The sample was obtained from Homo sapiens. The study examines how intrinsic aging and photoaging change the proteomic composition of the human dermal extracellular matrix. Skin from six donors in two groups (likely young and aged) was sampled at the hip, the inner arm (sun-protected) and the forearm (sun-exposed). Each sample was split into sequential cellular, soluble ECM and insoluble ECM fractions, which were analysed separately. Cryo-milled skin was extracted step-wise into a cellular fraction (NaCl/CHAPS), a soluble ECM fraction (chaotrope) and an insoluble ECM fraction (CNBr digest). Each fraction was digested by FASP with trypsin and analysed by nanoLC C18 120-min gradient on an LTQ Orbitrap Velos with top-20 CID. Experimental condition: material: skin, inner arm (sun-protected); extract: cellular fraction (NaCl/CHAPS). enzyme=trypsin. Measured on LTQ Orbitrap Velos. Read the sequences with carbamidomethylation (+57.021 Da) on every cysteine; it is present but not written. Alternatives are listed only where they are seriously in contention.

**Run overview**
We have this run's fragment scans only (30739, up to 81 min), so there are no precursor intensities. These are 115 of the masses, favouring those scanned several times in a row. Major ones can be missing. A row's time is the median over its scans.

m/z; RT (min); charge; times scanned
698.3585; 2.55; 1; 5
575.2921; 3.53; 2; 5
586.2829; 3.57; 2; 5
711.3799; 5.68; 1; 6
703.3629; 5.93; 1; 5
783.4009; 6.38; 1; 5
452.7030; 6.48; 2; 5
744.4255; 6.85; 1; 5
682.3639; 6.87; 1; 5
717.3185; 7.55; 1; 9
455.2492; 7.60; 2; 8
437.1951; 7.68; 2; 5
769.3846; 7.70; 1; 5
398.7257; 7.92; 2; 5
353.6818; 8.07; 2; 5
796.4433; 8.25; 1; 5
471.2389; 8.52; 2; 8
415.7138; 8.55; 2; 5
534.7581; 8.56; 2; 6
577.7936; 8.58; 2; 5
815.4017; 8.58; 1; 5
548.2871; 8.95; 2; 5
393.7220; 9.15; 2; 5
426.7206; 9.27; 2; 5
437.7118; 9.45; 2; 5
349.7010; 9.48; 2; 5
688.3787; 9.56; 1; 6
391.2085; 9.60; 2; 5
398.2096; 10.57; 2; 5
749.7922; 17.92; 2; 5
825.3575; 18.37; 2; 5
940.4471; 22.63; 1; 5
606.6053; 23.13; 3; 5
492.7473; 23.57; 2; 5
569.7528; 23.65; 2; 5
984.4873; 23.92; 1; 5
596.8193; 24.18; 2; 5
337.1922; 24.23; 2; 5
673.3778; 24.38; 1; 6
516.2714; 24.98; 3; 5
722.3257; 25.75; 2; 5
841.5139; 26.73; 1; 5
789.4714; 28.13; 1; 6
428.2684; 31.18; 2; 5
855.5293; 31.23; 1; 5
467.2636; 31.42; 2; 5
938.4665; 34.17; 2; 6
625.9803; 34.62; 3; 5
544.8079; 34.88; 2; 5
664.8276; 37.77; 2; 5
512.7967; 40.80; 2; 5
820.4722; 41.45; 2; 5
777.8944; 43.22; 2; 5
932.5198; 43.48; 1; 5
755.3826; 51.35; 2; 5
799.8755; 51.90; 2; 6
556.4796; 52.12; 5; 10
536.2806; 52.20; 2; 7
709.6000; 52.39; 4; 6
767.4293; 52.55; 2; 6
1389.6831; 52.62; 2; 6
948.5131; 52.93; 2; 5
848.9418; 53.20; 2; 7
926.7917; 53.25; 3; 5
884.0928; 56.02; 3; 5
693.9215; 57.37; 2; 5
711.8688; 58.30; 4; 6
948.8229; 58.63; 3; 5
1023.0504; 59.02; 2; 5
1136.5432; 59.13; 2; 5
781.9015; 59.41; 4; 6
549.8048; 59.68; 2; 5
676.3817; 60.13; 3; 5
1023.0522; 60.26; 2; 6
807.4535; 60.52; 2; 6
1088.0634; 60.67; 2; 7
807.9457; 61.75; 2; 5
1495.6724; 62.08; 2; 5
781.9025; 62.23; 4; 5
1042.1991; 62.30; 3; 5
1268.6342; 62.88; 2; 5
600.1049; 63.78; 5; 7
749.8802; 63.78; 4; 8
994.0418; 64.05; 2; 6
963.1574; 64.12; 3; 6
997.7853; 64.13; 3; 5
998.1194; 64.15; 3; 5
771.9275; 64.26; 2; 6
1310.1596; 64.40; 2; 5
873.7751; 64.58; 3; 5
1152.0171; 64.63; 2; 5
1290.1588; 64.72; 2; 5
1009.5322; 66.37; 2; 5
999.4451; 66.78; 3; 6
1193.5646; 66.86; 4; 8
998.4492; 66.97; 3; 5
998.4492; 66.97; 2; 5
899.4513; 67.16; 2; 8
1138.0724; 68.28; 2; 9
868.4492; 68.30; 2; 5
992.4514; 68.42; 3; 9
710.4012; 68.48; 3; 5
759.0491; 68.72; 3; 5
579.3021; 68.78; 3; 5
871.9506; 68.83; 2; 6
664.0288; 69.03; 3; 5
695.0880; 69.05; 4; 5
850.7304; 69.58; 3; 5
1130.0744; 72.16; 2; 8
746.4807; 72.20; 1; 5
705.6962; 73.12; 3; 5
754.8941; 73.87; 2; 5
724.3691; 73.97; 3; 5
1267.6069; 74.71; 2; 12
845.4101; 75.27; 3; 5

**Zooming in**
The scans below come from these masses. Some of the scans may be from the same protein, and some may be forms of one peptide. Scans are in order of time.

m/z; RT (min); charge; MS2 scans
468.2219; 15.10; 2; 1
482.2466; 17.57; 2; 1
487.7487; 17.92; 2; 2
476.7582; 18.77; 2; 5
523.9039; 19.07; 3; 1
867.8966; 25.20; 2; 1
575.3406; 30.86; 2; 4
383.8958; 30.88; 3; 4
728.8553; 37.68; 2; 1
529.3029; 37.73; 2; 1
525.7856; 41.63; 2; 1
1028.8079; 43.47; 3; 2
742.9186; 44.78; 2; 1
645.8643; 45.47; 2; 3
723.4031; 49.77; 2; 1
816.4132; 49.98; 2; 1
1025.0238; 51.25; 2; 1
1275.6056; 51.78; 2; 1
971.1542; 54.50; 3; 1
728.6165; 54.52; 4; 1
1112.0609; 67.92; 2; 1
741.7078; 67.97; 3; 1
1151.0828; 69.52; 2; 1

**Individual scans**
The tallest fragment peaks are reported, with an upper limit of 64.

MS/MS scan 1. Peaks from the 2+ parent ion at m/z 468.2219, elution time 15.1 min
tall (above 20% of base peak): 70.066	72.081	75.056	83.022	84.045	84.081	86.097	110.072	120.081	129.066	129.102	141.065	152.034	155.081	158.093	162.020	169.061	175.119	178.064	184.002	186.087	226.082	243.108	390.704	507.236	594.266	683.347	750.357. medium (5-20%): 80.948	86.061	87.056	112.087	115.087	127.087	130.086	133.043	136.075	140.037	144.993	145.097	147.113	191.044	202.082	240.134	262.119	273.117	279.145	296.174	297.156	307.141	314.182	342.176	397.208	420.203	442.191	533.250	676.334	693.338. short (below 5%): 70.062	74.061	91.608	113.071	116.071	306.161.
Marked peaks: 175.119: y1 +R | 306.161: y2 +M | 420.203: y3 +N | 507.236: y4 +S | 594.266: y5 +S | 693.338: y6 +V | 750.357: y7 +G | 186.087: b2 +GQ | 243.108: b3 +G | 342.176: b4 +V | 169.061: b2-NH3 | 226.082: b3-NH3 | 158.093: a2 | 314.182: a4 | 72.081: V immonium | 84.045: Q-NH3 immonium | 87.056: N immonium | 112.087: R-NH3 immonium
Candidate peptides: {"GQGVSSNMR": "99%"}
Source protein: Isoform 5 of Dermokine (DMKN, Q6E0U4-5)

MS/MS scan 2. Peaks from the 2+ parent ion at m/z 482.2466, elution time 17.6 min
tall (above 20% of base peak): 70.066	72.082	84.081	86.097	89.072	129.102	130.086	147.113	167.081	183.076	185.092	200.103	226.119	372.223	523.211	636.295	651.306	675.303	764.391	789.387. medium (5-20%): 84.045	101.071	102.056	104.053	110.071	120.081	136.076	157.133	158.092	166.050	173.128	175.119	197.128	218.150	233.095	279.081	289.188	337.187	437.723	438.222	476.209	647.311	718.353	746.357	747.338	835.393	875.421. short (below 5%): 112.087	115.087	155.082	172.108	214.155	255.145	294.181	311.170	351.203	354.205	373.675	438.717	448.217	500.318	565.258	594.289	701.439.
Marked peaks: 147.113: y1 +K | 218.150: y2 +A | 289.188: y3 +A | 835.393: y7 | 675.303: b5 | 746.357: b6 +A | 373.675: b6²⁺ | 129.102: y1-H2O | 130.086: y1-NH3 | 718.353: a6 | 84.045: E-H2O immonium | 84.081: K-NH3 immonium | 102.056: E immonium
Candidate peptides: {"KEKCEAAK": "90%"}
Source protein: Vigilin (HDLBP, Q00341)

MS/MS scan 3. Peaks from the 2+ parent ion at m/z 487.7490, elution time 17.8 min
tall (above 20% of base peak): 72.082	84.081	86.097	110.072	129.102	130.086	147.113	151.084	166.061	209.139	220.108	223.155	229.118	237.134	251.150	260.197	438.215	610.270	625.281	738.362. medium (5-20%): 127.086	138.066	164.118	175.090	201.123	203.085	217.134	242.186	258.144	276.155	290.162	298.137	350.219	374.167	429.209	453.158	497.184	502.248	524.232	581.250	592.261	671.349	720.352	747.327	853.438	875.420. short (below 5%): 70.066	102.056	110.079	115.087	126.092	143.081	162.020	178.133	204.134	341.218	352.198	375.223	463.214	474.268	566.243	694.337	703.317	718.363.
Marked peaks: 147.113: y1 +K | 276.155: y2 +E | 524.232: y4 +PE(+21.98) | 625.281: y5 +T | 738.362: y6 +L | 875.420: y7 +H | 438.215: y7²⁺ | 237.134: b2 +VH | 350.219: b3 +L | 129.102: y1-H2O | 130.086: y1-NH3 | 258.144: y2-H2O | 720.352: y6-H2O | 429.209: y7-H2O²⁺ | 217.134: b4-H2O²⁺ | 209.139: a2 | 223.155: int. HL-CO | 251.150: int. HL | 352.198: int. HLT | 463.214: int. LTPE(+21.98) | 70.066: P immonium | 72.082: V immonium | 84.081: K-NH3 immonium | 86.097: L/I immonium | 102.056: E immonium | 110.072: H immonium
Candidate peptides: {"VHLTPEEK with a sodium ion in place of a proton (+21.982 Da); the site is not settled": "90%"}
Source protein: Hemoglobin subunit beta (HBB, P68871) (or a close relative)

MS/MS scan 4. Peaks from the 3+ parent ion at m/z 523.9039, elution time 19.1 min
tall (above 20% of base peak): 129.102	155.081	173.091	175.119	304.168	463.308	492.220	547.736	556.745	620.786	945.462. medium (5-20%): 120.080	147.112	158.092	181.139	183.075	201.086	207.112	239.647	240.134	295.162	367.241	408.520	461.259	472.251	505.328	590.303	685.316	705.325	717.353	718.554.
Marked peaks: 175.119: y1 +R | 239.647: y3²⁺ +FR | 304.168: y4²⁺ +E | 492.220: y7²⁺ +TCD | 556.745: y8²⁺ +E | 620.786: y9²⁺ +K | 685.316: y10²⁺ +E | 201.086: b2 +EA | 158.092: y1-NH3 | 461.259: y3-NH3 | 590.303: y4-NH3 | 295.162: y4-H2O²⁺ | 705.325: y5-NH3 | 547.736: y8-H2O²⁺ | 183.075: b2-H2O | 173.091: a2 | 120.080: F immonium
Candidate peptides: {"EAEKETCDEFRR": "99%"}
Source protein: Serine protease inhibitor Kazal-type 5 (SPINK5, Q9NQ38)

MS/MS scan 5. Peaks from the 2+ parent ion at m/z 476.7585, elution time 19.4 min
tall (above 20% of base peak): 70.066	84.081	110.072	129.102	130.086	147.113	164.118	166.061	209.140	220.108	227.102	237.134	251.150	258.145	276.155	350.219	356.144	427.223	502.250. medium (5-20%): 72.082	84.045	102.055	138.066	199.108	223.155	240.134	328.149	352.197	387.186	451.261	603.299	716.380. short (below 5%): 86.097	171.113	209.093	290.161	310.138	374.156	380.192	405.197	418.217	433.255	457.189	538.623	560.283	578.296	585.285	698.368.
Relative to scan 3, the neutral mass is about 21.98 Da lighter. The peaks in common include that scan's b2, b3, y1 and y2. Shifted by that mass, divided by the ion's charge: scan 3's y4 to 502.250, y5 to 603.299, y6 to 716.380, y7²⁺ to 427.223.
Marked peaks: 147.113: y1 +K | 276.155: y2 +E | 405.197: y3 +E | 502.250: y4 +P | 603.299: y5 +T | 716.380: y6 +L | 427.223: y7²⁺ +H | 237.134: b2 +VH | 350.219: b3 +L | 451.261: b4 +T | 129.102: y1-H2O | 130.086: y1-NH3 | 258.145: y2-H2O | 387.186: y3-H2O | 585.285: y5-H2O | 698.368: y6-H2O | 418.217: y7-H2O²⁺ | 433.255: b4-H2O | 209.140: a2 | 171.113: int. TP-CO | 199.108: int. TP | 209.093: int. PE-H2O | 223.155: int. HL-CO | 227.102: int. PE | 251.150: int. HL | 310.138: int. TPE-H2O | 328.149: int. TPE | 352.197: int. HLT | 356.144: int. PEE | 457.189: int. TPEE | 70.066: P immonium | 72.082: V immonium | 84.045: E-H2O immonium | 84.081: K-NH3 immonium | 86.097: L/I immonium | 102.055: E immonium | 110.072: H immonium
Candidate peptides: {"VHLTPEEK": "99%"}
Source protein: Hemoglobin subunit beta (HBB, P68871) (or a close relative)

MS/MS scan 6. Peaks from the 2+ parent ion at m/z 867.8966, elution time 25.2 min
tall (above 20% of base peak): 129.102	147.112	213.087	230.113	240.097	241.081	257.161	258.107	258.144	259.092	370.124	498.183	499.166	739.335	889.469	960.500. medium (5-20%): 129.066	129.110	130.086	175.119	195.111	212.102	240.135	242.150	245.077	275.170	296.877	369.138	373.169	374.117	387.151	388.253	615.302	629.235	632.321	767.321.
Marked peaks: 147.112: y1 +K | 275.170: y2 +Q | 388.253: y3 +L | 632.321: y5 +DE | 889.469: y7 +KE | 960.500: y8 +A | 739.335: y12²⁺ | 258.107: b2 +QE | 387.151: b3 +E | 129.102: y1-H2O | 130.086: y1-NH3 | 257.161: y2-H2O | 258.144: y2-NH3 | 615.302: y5-NH3 | 240.097: b2-H2O | 241.081: b2-NH3 | 369.138: b3-H2O | 370.124: b3-NH3 | 498.183: b4-H2O | 499.166: b4-NH3 | 230.113: a2 | 242.150: int. LQ | 245.077: int. ED | 259.092: int. EE | 373.169: int. KED | 374.117: int. EDE
Candidate peptides: {"QEEEMQAKEDELQK": "99%"}
Source protein: Myosin-11 (MYH11, P35749)

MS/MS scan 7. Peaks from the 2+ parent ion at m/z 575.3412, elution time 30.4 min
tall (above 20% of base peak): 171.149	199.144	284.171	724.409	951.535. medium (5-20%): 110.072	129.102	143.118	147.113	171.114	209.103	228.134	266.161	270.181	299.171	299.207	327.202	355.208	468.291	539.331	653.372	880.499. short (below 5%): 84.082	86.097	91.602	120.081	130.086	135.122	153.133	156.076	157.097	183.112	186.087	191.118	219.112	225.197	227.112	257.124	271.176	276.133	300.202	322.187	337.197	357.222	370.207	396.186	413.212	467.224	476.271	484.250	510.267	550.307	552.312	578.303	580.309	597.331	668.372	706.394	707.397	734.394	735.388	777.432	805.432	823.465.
Marked peaks: 147.113: y1 +K | 284.171: y2 +H | 355.208: y3 +A | 468.291: y4 +L | 539.331: y5 +A | 653.372: y6 +N | 724.409: y7 +A | 880.499: y9 +GV | 951.535: y10 +A | 476.271: y10²⁺ | 199.144: b2 +VV | 270.181: b3 +A | 327.202: b4 +G | 129.102: y1-H2O | 130.086: y1-NH3 | 266.161: y2-H2O | 337.197: y3-H2O | 171.149: a2 | 299.207: a4 | 143.118: int. VA-CO | 157.097: int. GV | 171.114: int. VA | 186.087: int. AN | 209.103: int. AH | 228.134: int. VAG | 257.124: int. ANA | 299.171: int. NAL | 322.187: int. LAH | 370.207: int. ANAL | 84.082: K-NH3 immonium | 86.097: L/I immonium | 110.072: H immonium
Candidate peptides: {"VVAGVANALAHK": "99%"}
Source protein: Hemoglobin subunit beta (HBB, P68871) (or a close relative)

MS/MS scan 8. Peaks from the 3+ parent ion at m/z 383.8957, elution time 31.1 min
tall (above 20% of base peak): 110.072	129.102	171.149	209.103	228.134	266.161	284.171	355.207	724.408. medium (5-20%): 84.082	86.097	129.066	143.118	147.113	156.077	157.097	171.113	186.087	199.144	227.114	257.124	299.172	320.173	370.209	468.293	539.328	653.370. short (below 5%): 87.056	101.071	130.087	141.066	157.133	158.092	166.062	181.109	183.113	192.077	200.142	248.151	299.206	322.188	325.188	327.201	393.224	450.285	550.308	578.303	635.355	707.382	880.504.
Same neutral mass as scan 7, in a different charge state. The peaks in common include that scan's y1, y2, y3, y4, y5, y6, y7 and y9.
Marked peaks: 147.113: y1 +K | 284.171: y2 +H | 355.207: y3 +A | 468.293: y4 +L | 539.328: y5 +A | 653.370: y6 +N | 724.408: y7 +A | 880.504: y9 +GV | 199.144: b2 +VV | 327.201: b4 +AG | 129.102: y1-H2O | 130.087: y1-NH3 | 266.161: y2-H2O | 707.382: y7-NH3 | 171.149: a2 | 299.206: a4 | 101.071: int. AG-CO | 129.066: int. AG | 143.118: int. VA-CO | 157.097: int. GV | 158.092: int. AN-CO | 171.113: int. VA | 181.109: int. AH-CO | 186.087: int. AN | 209.103: int. AH | 228.134: int. VAG | 257.124: int. ANA | 299.172: int. NAL | 322.188: int. LAH | 370.209: int. ANAL | 393.224: int. ALAH | 84.082: K-NH3 immonium | 86.097: L/I immonium | 87.056: N immonium | 110.072: H immonium
Candidate peptides: {"VVAGVANALAHK": "99%"}
Source protein: Hemoglobin subunit beta (HBB, P68871) (or a close relative)

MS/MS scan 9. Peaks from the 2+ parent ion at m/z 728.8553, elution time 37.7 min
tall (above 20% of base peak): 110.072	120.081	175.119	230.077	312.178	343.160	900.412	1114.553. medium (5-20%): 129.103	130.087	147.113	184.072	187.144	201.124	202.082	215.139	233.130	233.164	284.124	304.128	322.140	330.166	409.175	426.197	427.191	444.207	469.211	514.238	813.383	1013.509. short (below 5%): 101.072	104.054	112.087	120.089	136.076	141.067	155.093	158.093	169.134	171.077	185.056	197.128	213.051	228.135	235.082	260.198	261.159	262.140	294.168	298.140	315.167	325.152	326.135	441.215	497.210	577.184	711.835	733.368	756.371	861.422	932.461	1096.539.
Marked peaks: 175.119: y1 +R | 312.178: y2 +H | 514.238: y4 +SD | 756.371: y6 +LE | 813.383: y7 +G | 900.412: y8 +S | 1013.509: y9 +L | 1114.553: y10 +T | 230.077: b2 +ND | 343.160: b3 +I | 444.207: b4 +T | 158.093: y1-NH3 | 294.168: y2-H2O | 497.210: y4-NH3 | 1096.539: y10-H2O | 213.051: b2-NH3 | 325.152: b3-H2O | 326.135: b3-NH3 | 426.197: b4-H2O | 427.191: b4-NH3 | 202.082: a2 | 315.167: a3 | 187.144: int. IT-CO | 197.128: int. IT-H2O | 201.124: int. LS | 215.139: int. IT | 330.166: int. DIT | 110.072: H immonium | 112.087: R-NH3 immonium
Candidate peptides: {"NDITLSGLESDHR": "99%"}
Source protein: Tenascin-X (TNXB, P22105)

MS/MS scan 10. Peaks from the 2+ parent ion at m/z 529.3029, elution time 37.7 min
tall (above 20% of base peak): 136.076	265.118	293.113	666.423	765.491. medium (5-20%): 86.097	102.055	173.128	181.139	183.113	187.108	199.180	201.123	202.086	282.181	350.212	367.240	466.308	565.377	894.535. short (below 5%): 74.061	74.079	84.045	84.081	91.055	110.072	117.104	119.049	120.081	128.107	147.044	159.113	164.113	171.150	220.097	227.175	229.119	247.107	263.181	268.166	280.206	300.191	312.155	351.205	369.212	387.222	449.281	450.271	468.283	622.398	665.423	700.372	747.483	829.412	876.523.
Marked peaks: 181.139: y1 +R(+6.02) | 280.206: y2 +V | 367.240: y3 +S | 466.308: y4 +V | 565.377: y5 +V | 666.423: y6 +T | 765.491: y7 +V | 894.535: y8 +E | 293.113: b2 +YE | 164.113: y1-NH3 | 263.181: y2-NH3 | 350.212: y3-NH3 | 449.281: y4-NH3 | 747.483: y7-H2O | 876.523: y8-H2O | 265.118: a2 | 159.113: int. VS-CO | 173.128: int. VT-CO | 183.113: int. VT-H2O | 187.108: int. VS | 201.123: int. VT | 229.119: int. EV | 282.181: int. VTV-H2O | 300.191: int. VTV | 387.222: int. TVVS | 74.061: T immonium | 84.045: E-H2O immonium | 102.055: E immonium | 136.076: Y immonium
Candidate peptides: {"YEVTVVSVR(+6.02)": "99%"}
Source protein: Tenascin-X (TNXB, P22105)

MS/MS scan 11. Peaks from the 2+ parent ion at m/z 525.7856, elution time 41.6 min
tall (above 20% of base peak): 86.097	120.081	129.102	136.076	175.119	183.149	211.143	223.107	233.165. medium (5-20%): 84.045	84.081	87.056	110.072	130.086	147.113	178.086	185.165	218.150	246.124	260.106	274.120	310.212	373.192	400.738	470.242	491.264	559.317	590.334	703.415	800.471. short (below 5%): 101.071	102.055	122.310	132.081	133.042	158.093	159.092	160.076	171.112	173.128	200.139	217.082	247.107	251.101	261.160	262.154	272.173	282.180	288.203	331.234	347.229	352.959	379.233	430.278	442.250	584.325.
Marked peaks: 147.113: y1 +K | 218.150: y2 +A | 331.234: y3 +I | 491.264: y4 +C | 590.334: y5 +V | 703.415: y6 +L | 800.471: y7 +P | 400.738: y7²⁺ | 251.101: b2 +SY | 129.102: y1-H2O | 130.086: y1-NH3 | 200.139: y2-H2O | 223.107: a2 | 183.149: int. PL-CO | 211.143: int. PL | 260.106: int. VC | 274.120: int. CI | 310.212: int. PLV | 373.192: int. LVC | 470.242: int. PLVC | 84.081: K-NH3 immonium | 86.097: L/I immonium | 133.042: C(cam) immonium | 136.076: Y immonium
Candidate peptides: {"SYPLVCIAK": "99%"}
Source protein: Liver carboxylesterase 1 (CES1, P23141)

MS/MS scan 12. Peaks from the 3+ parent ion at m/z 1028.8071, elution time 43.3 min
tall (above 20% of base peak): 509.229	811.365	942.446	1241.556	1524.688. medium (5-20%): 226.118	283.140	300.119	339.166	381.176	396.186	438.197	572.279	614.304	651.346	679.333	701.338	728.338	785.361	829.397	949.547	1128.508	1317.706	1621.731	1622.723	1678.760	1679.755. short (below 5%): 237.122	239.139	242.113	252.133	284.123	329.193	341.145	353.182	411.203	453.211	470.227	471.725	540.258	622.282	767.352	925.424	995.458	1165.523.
Marked peaks: none made
Candidate peptides: none found

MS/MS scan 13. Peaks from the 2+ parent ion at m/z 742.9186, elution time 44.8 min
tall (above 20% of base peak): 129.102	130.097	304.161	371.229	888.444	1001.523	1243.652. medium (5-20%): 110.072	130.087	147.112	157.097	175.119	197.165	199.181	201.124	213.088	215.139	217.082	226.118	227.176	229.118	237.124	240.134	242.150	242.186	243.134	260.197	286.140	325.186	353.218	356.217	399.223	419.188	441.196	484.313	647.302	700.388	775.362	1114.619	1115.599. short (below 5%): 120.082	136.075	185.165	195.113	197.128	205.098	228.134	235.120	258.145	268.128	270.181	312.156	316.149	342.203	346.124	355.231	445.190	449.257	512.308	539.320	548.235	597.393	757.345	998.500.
Marked peaks: 175.119: y1 +R | 304.161: y2 +E | 419.188: y3 +D | 548.235: y4 +E | 647.302: y5 +V | 775.362: y6 +Q | 888.444: y7 +L | 1001.523: y8 +L | 1114.619: y9 +I | 1243.652: y10 +E | 242.186: b2 +LK | 371.229: b3 +E | 484.313: b4 +I | 597.393: b5 +L | 757.345: y6-H2O | 353.218: b3-H2O | 355.231: int. LLQ | 356.217: int. EIL
Candidate peptides: {"LKEILLQVEDER": "99%"}
Source protein: Myosin-11 (MYH11, P35749)

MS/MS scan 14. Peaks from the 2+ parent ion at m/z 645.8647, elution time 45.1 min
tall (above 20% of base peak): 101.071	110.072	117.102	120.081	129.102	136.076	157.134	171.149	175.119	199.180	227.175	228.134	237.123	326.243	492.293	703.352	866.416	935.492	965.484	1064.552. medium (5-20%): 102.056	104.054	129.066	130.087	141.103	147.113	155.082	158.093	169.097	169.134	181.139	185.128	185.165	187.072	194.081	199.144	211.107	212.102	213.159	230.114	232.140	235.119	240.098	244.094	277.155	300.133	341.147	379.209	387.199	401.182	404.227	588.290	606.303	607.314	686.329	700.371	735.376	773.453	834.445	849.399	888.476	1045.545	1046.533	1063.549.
Marked peaks: 175.119: y1 +R | 404.227: y3 +TQ | 606.303: y4 +W(+15.99) | 703.352: y5 +P | 866.416: y6 +Y | 965.484: y7 +V | 1064.552: y8 +V | 227.175: b2 +LL | 326.243: b3 +V | 158.093: y1-NH3 | 387.199: y3-NH3 | 588.290: y4-H2O | 686.329: y5-NH3 | 1046.533: y8-H2O | 199.180: a2 | 171.149: int. VV-CO | 185.165: int. LV-CO | 199.144: int. VV | 212.102: int. TQ-H2O | 213.159: int. LV | 230.114: int. TQ | 300.133: int. PW(+15.99) | 401.182: int. PW(+15.99)T | 101.071: Q immonium | 136.076: Y immonium
Candidate peptides: {"LLVVYPW(+15.99)TQR": "65%", "LLVVYP(+15.99)WTQR": "10%"}
Too few site-determining ions to place the modification firmly.
Source protein: Hemoglobin subunit beta (HBB, P68871) (or a close relative), if the peptide is right

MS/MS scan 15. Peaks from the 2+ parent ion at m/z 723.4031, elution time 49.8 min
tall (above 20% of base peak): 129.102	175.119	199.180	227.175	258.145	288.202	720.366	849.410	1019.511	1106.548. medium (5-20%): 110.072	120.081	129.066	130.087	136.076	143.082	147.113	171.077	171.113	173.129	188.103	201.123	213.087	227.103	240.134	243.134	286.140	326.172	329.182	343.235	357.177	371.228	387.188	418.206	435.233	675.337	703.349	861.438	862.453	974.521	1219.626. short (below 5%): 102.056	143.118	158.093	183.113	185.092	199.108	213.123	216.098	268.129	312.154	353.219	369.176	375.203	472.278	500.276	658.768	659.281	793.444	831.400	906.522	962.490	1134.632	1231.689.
Marked peaks: 175.119: y1 +R | 435.233: y3 +PY | 720.366: y6 +PST | 849.410: y7 +E | 962.490: y8 +L | 1019.511: y9 +G | 1106.548: y10 +S | 1219.626: y11 +I | 227.175: b2 +IL | 158.093: y1-NH3 | 418.206: y3-NH3 | 703.349: y6-NH3 | 831.400: y7-H2O | 199.180: a2 | 143.118: int. GL-CO | 171.113: int. GL | 173.129: int. IS-CO | 183.113: int. IS-H2O | 185.092: int. PS | 199.108: int. TP | 201.123: int. IS | 227.103: int. EP | 240.134: int. ISG-H2O | 243.134: int. LE | 258.145: int. ISG | 268.129: int. PST-H2O | 286.140: int. PST | 371.228: int. LISG | 387.188: int. SGLE | 102.056: E immonium | 136.076: Y immonium
Candidate peptides: {"ILISGLEPSTPYR": "99%"}
Source protein: Tenascin-X (TNXB, P22105) (or a close relative)

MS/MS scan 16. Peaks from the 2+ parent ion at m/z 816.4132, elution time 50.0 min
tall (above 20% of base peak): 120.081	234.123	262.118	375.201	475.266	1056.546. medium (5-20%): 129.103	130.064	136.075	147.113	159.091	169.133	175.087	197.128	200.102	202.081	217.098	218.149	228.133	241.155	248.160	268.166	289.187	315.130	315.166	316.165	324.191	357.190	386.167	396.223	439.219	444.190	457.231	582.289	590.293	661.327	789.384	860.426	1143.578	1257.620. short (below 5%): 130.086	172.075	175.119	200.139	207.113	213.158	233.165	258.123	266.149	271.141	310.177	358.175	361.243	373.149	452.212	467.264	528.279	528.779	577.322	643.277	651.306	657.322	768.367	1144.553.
Marked peaks: 147.113: y1 +K | 218.149: y2 +A | 289.187: y3 +A | 475.266: y4 +W | 590.293: y5 +D | 661.327: y6 +A | 789.384: y7 +Q | 860.426: y8 +A | 1056.546: y10 +PV | 528.779: y10²⁺ | 1143.578: y11 +S | 1257.620: y12 +N | 262.118: b2 +NF | 375.201: b3 +I | 129.103: y1-H2O | 130.086: y1-NH3 | 200.139: y2-H2O | 357.190: b3-H2O | 358.175: b3-NH3 | 234.123: a2 | 169.133: int. PV-CO | 197.128: int. PV | 200.102: int. AQ | 202.081: int. NS | 228.133: int. IN | 258.123: int. WA | 268.166: int. PVA | 271.141: int. AQA | 315.130: int. QAD | 315.166: int. INS | 373.149: int. ADW | 386.167: int. AQAD | 396.223: int. PVAQ | 444.190: int. ADWA | 467.264: int. PVAQA | 582.289: int. PVAQAD | 120.081: F immonium | 159.091: W immonium
Candidate peptides: {"NFINSPVAQADWAAK": "99%"}
Source protein: Myosin-11 (MYH11, P35749)

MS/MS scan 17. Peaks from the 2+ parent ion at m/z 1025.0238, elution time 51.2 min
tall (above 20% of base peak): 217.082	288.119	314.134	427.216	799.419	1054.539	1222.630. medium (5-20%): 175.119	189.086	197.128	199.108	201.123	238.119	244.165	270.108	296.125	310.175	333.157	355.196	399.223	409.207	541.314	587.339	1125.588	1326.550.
Marked peaks: 244.165: y2 +PK | 587.339: y5 +LTE | 799.419: y7 +PD | 1054.539: y10 +PSA | 1125.588: y11 +A | 1222.630: y12 +P | 217.082: b2 +SE | 288.119: b3 +A | 355.196: y3-H2O | 270.108: b3-H2O | 189.086: a2 | 199.108: int. PT | 296.125: int. PTD-H2O | 314.134: int. PTD | 427.216: int. LPTD
Candidate peptides: {"SEALPTDLPAPSAPDLTEPK": "90%"}
Source protein: Glucosidase 2 subunit beta (PRKCSH, P14314)

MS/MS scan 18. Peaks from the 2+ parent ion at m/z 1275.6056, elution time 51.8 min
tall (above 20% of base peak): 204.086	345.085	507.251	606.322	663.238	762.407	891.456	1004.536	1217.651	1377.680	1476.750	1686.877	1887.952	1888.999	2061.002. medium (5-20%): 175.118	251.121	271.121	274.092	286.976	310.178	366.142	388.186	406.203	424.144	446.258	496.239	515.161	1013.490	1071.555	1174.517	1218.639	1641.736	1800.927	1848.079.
Marked peaks: 175.118: y1 +R | 406.203: y4 +SGS | 507.251: y5 +T | 606.322: y6 +V | 762.407: y8 +GV | 891.456: y9 +E | 1004.536: y10 +L | 1217.651: y13 +GGV | 1377.680: y14 +C | 1476.750: y15 +V | 1686.877: y17 +PL | 1800.927: y19 +GG | 1887.952: y20 +S | 663.238: b6 | 345.085: b3-H2O | 1641.736: b17-H2O
Candidate peptides: {"DSCKGDSGGPLVCGGVLEGVVTSGSR": "99%"}
Source protein: Complement factor D (CFD, P00746)

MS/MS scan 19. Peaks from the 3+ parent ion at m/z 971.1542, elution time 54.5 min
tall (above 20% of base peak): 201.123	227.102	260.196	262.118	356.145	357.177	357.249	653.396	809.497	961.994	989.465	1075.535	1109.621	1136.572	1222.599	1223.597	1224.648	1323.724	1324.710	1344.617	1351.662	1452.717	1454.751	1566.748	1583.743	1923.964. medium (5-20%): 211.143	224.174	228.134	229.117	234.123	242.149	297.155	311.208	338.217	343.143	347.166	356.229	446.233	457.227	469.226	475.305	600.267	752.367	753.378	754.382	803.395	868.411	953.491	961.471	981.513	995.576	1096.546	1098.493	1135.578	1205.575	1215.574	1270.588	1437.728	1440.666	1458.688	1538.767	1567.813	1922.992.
Marked peaks: 260.196: y2 +LK | 357.249: y3 +P | 653.396: y6 +PAQ | 809.497: y7 +R | 995.576: y8 +W | 1109.621: y9 +N | 1224.648: y10 +D | 1323.724: y11 +V | 1454.751: y12 +M | 1922.992: y16 | 961.994: y16²⁺ | 356.229: b3 +KLN | 803.395: b7 | 989.465: b9 +GE | 1215.574: b11 +PE | 1344.617: b12 +E | 1437.728: y12-NH3 | 224.174: b2-H2O | 338.217: b3-H2O | 1440.666: b13-NH3 | 961.471: a9 | 211.143: int. PL | 227.102: int. EP | 228.134: int. LN | 234.123: int. NF-CO | 262.118: int. NF | 297.155: int. PAQ | 356.145: int. EPE | 457.227: int. NWR | 469.226: int. PEEL | 600.267: int. PEELM
Candidate peptides: {"KLNFNGEGEPEELMVDNWRPAQPLK": "99%"}
Source protein: Carbonic anhydrase 2 (CA2, P00918)

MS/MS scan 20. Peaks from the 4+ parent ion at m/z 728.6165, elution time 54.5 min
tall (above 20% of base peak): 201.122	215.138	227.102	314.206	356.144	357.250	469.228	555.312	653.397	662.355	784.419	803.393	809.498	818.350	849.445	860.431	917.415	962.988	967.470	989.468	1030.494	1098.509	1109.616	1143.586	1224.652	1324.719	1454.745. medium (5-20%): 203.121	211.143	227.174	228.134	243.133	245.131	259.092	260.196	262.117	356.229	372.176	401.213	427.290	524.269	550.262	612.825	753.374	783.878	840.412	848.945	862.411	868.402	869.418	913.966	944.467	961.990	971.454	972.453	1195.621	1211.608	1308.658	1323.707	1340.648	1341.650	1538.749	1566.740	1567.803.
Same neutral mass as scan 19, at another charge and at about the same time. Recurring here: that scan's y3, y6, y7, y9, y10, y11, y12 and y16²⁺.
Marked peaks: 260.196: y2 +LK | 357.250: y3 +P | 653.397: y6 +PAQ | 809.498: y7 +R | 1109.616: y9 +NW | 555.312: y9²⁺ | 1224.652: y10 +D | 612.825: y10²⁺ | 1323.707: y11 +V | 662.355: y11²⁺ | 1454.745: y12 +M | 784.419: y13²⁺ +L | 848.945: y14²⁺ +E | 961.990: y16²⁺ +PE | 356.229: b3 +KLN | 803.393: b7 | 860.431: b8 +G | 989.468: b9 +E | 971.454: b9-H2O | 972.453: b9-NH3 | 356.144: int. EPE | 372.176: int. EEL | 469.228: int. PEEL
Candidate peptides: {"KLNFNGEGEPEELMVDNWRPAQPLK": "99%"}
Source protein: Carbonic anhydrase 2 (CA2, P00918)

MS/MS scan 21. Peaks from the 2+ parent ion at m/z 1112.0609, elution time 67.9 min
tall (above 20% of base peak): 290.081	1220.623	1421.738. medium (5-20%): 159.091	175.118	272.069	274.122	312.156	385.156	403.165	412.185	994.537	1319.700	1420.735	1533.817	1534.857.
Marked peaks: 175.118: y1 +R | 994.537: y9 | 1220.623: y11 +PE | 1319.700: y12 +V | 1420.735: y13 +T | 1533.817: y14 +I | 290.081: b2 +EC | 403.165: b3 +I | 272.069: b2-H2O | 385.156: b3-H2O | 274.122: int. CI | 412.185: int. PEGQ | 159.091: W immonium | 1421.738: y13 M+1
Candidate peptides: {"ECIWTITVPEGQTVSLSFR": "90%"}
Source protein: Procollagen C-endopeptidase enhancer 1 (PCOLCE, Q15113)

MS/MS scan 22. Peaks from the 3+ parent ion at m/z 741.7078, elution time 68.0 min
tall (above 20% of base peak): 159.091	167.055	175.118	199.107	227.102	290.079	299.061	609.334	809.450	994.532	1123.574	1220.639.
Same neutral mass as scan 21, in a different charge state and at about the same time. Recurring here: that scan's b2, y1, y9 and y11.
Marked peaks: 175.118: y1 +R | 609.334: y5 | 809.450: y7 +TV | 994.532: y9 +GQ | 1123.574: y10 +E | 1220.639: y11 +P | 290.079: b2 +EC | 199.107: int. PE-CO | 227.102: int. PE | 159.091: W immonium
Candidate peptides: {"ECIWTITVPEGQTVSLSFR": "90%"}
Source protein: Procollagen C-endopeptidase enhancer 1 (PCOLCE, Q15113)

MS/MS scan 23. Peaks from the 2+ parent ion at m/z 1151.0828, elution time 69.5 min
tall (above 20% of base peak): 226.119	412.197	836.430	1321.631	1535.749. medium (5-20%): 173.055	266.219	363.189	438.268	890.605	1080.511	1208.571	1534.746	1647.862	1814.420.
Marked peaks: 836.430: y7 | 1080.511: y9 +ED | 1208.571: y10 +Q | 1321.631: y11 +L | 1534.746: y13 +NV | 1647.862: y14 +I | 1535.749: b13-NH3 | 226.119: int. PQ | 412.197: int. PQW
Candidate peptides: {"LEPQWINVLQEDSVTLTCR": "90%"}
Source protein: Low affinity immunoglobulin gamma Fc region receptor II-b (FCGR2B, P31994) (or a close relative)

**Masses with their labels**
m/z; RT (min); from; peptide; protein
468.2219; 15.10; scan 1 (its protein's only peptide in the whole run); GQGVSSNMR; DMKN (rests on one peptide)
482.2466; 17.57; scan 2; KEKCEAAK; HDLBP
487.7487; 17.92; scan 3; VHLTPEEK, carrying a sodium ion in place of a proton (+21.982 Da) at an undetermined site; HBB (or a close relative)
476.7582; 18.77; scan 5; VHLTPEEK; HBB (or a close relative)
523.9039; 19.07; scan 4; EAEKETCDEFRR; SPINK5
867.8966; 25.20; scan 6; QEEEMQAKEDELQK; MYH11
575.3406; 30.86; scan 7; VVAGVANALAHK; HBB (or a close relative)
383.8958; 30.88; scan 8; VVAGVANALAHK; HBB (or a close relative)
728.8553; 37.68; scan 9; NDITLSGLESDHR; TNXB
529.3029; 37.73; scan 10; YEVTVVSVR(+6.02); TNXB
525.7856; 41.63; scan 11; SYPLVCIAK; CES1
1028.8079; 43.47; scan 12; no label; -
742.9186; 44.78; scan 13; LKEILLQVEDER; MYH11
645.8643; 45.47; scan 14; LLVVYPW(+15.99)TQR (uncertain); HBB (or a close relative), if the peptide is right
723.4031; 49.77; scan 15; ILISGLEPSTPYR; TNXB (or a close relative)
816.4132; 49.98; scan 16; NFINSPVAQADWAAK; MYH11
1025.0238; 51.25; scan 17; SEALPTDLPAPSAPDLTEPK; PRKCSH
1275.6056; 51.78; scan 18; DSCKGDSGGPLVCGGVLEGVVTSGSR; CFD
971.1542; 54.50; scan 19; KLNFNGEGEPEELMVDNWRPAQPLK; CA2
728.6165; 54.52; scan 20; KLNFNGEGEPEELMVDNWRPAQPLK; CA2
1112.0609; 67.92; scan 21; ECIWTITVPEGQTVSLSFR; PCOLCE
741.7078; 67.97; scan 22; ECIWTITVPEGQTVSLSFR; PCOLCE
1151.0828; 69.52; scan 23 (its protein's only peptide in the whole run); LEPQWINVLQEDSVTLTCR; FCGR2B (or a close relative) (rests on one peptide)

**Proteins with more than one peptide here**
- Scans 3, 5, 7 and 8: 2 peptides of Hemoglobin subunit beta (HBB, P68871). These scans cover residues 2-9 and 134-145 of its 147 residues. Each could also come from a close relative. Scan 14 may belong here too.
- Scans 6, 13 and 16: 3 peptides of Myosin-11 (MYH11, P35749). These scans cover residues 19-33, 850-863 and 1851-1862 of its 1972 residues.
- Scans 9, 10 and 15: 3 peptides of Tenascin-X (TNXB, P22105). These scans cover residues 1932-1944, 3609-3621 and 3821-3829 of its 4244 residues. 1 of the peptides could also come from a close relative.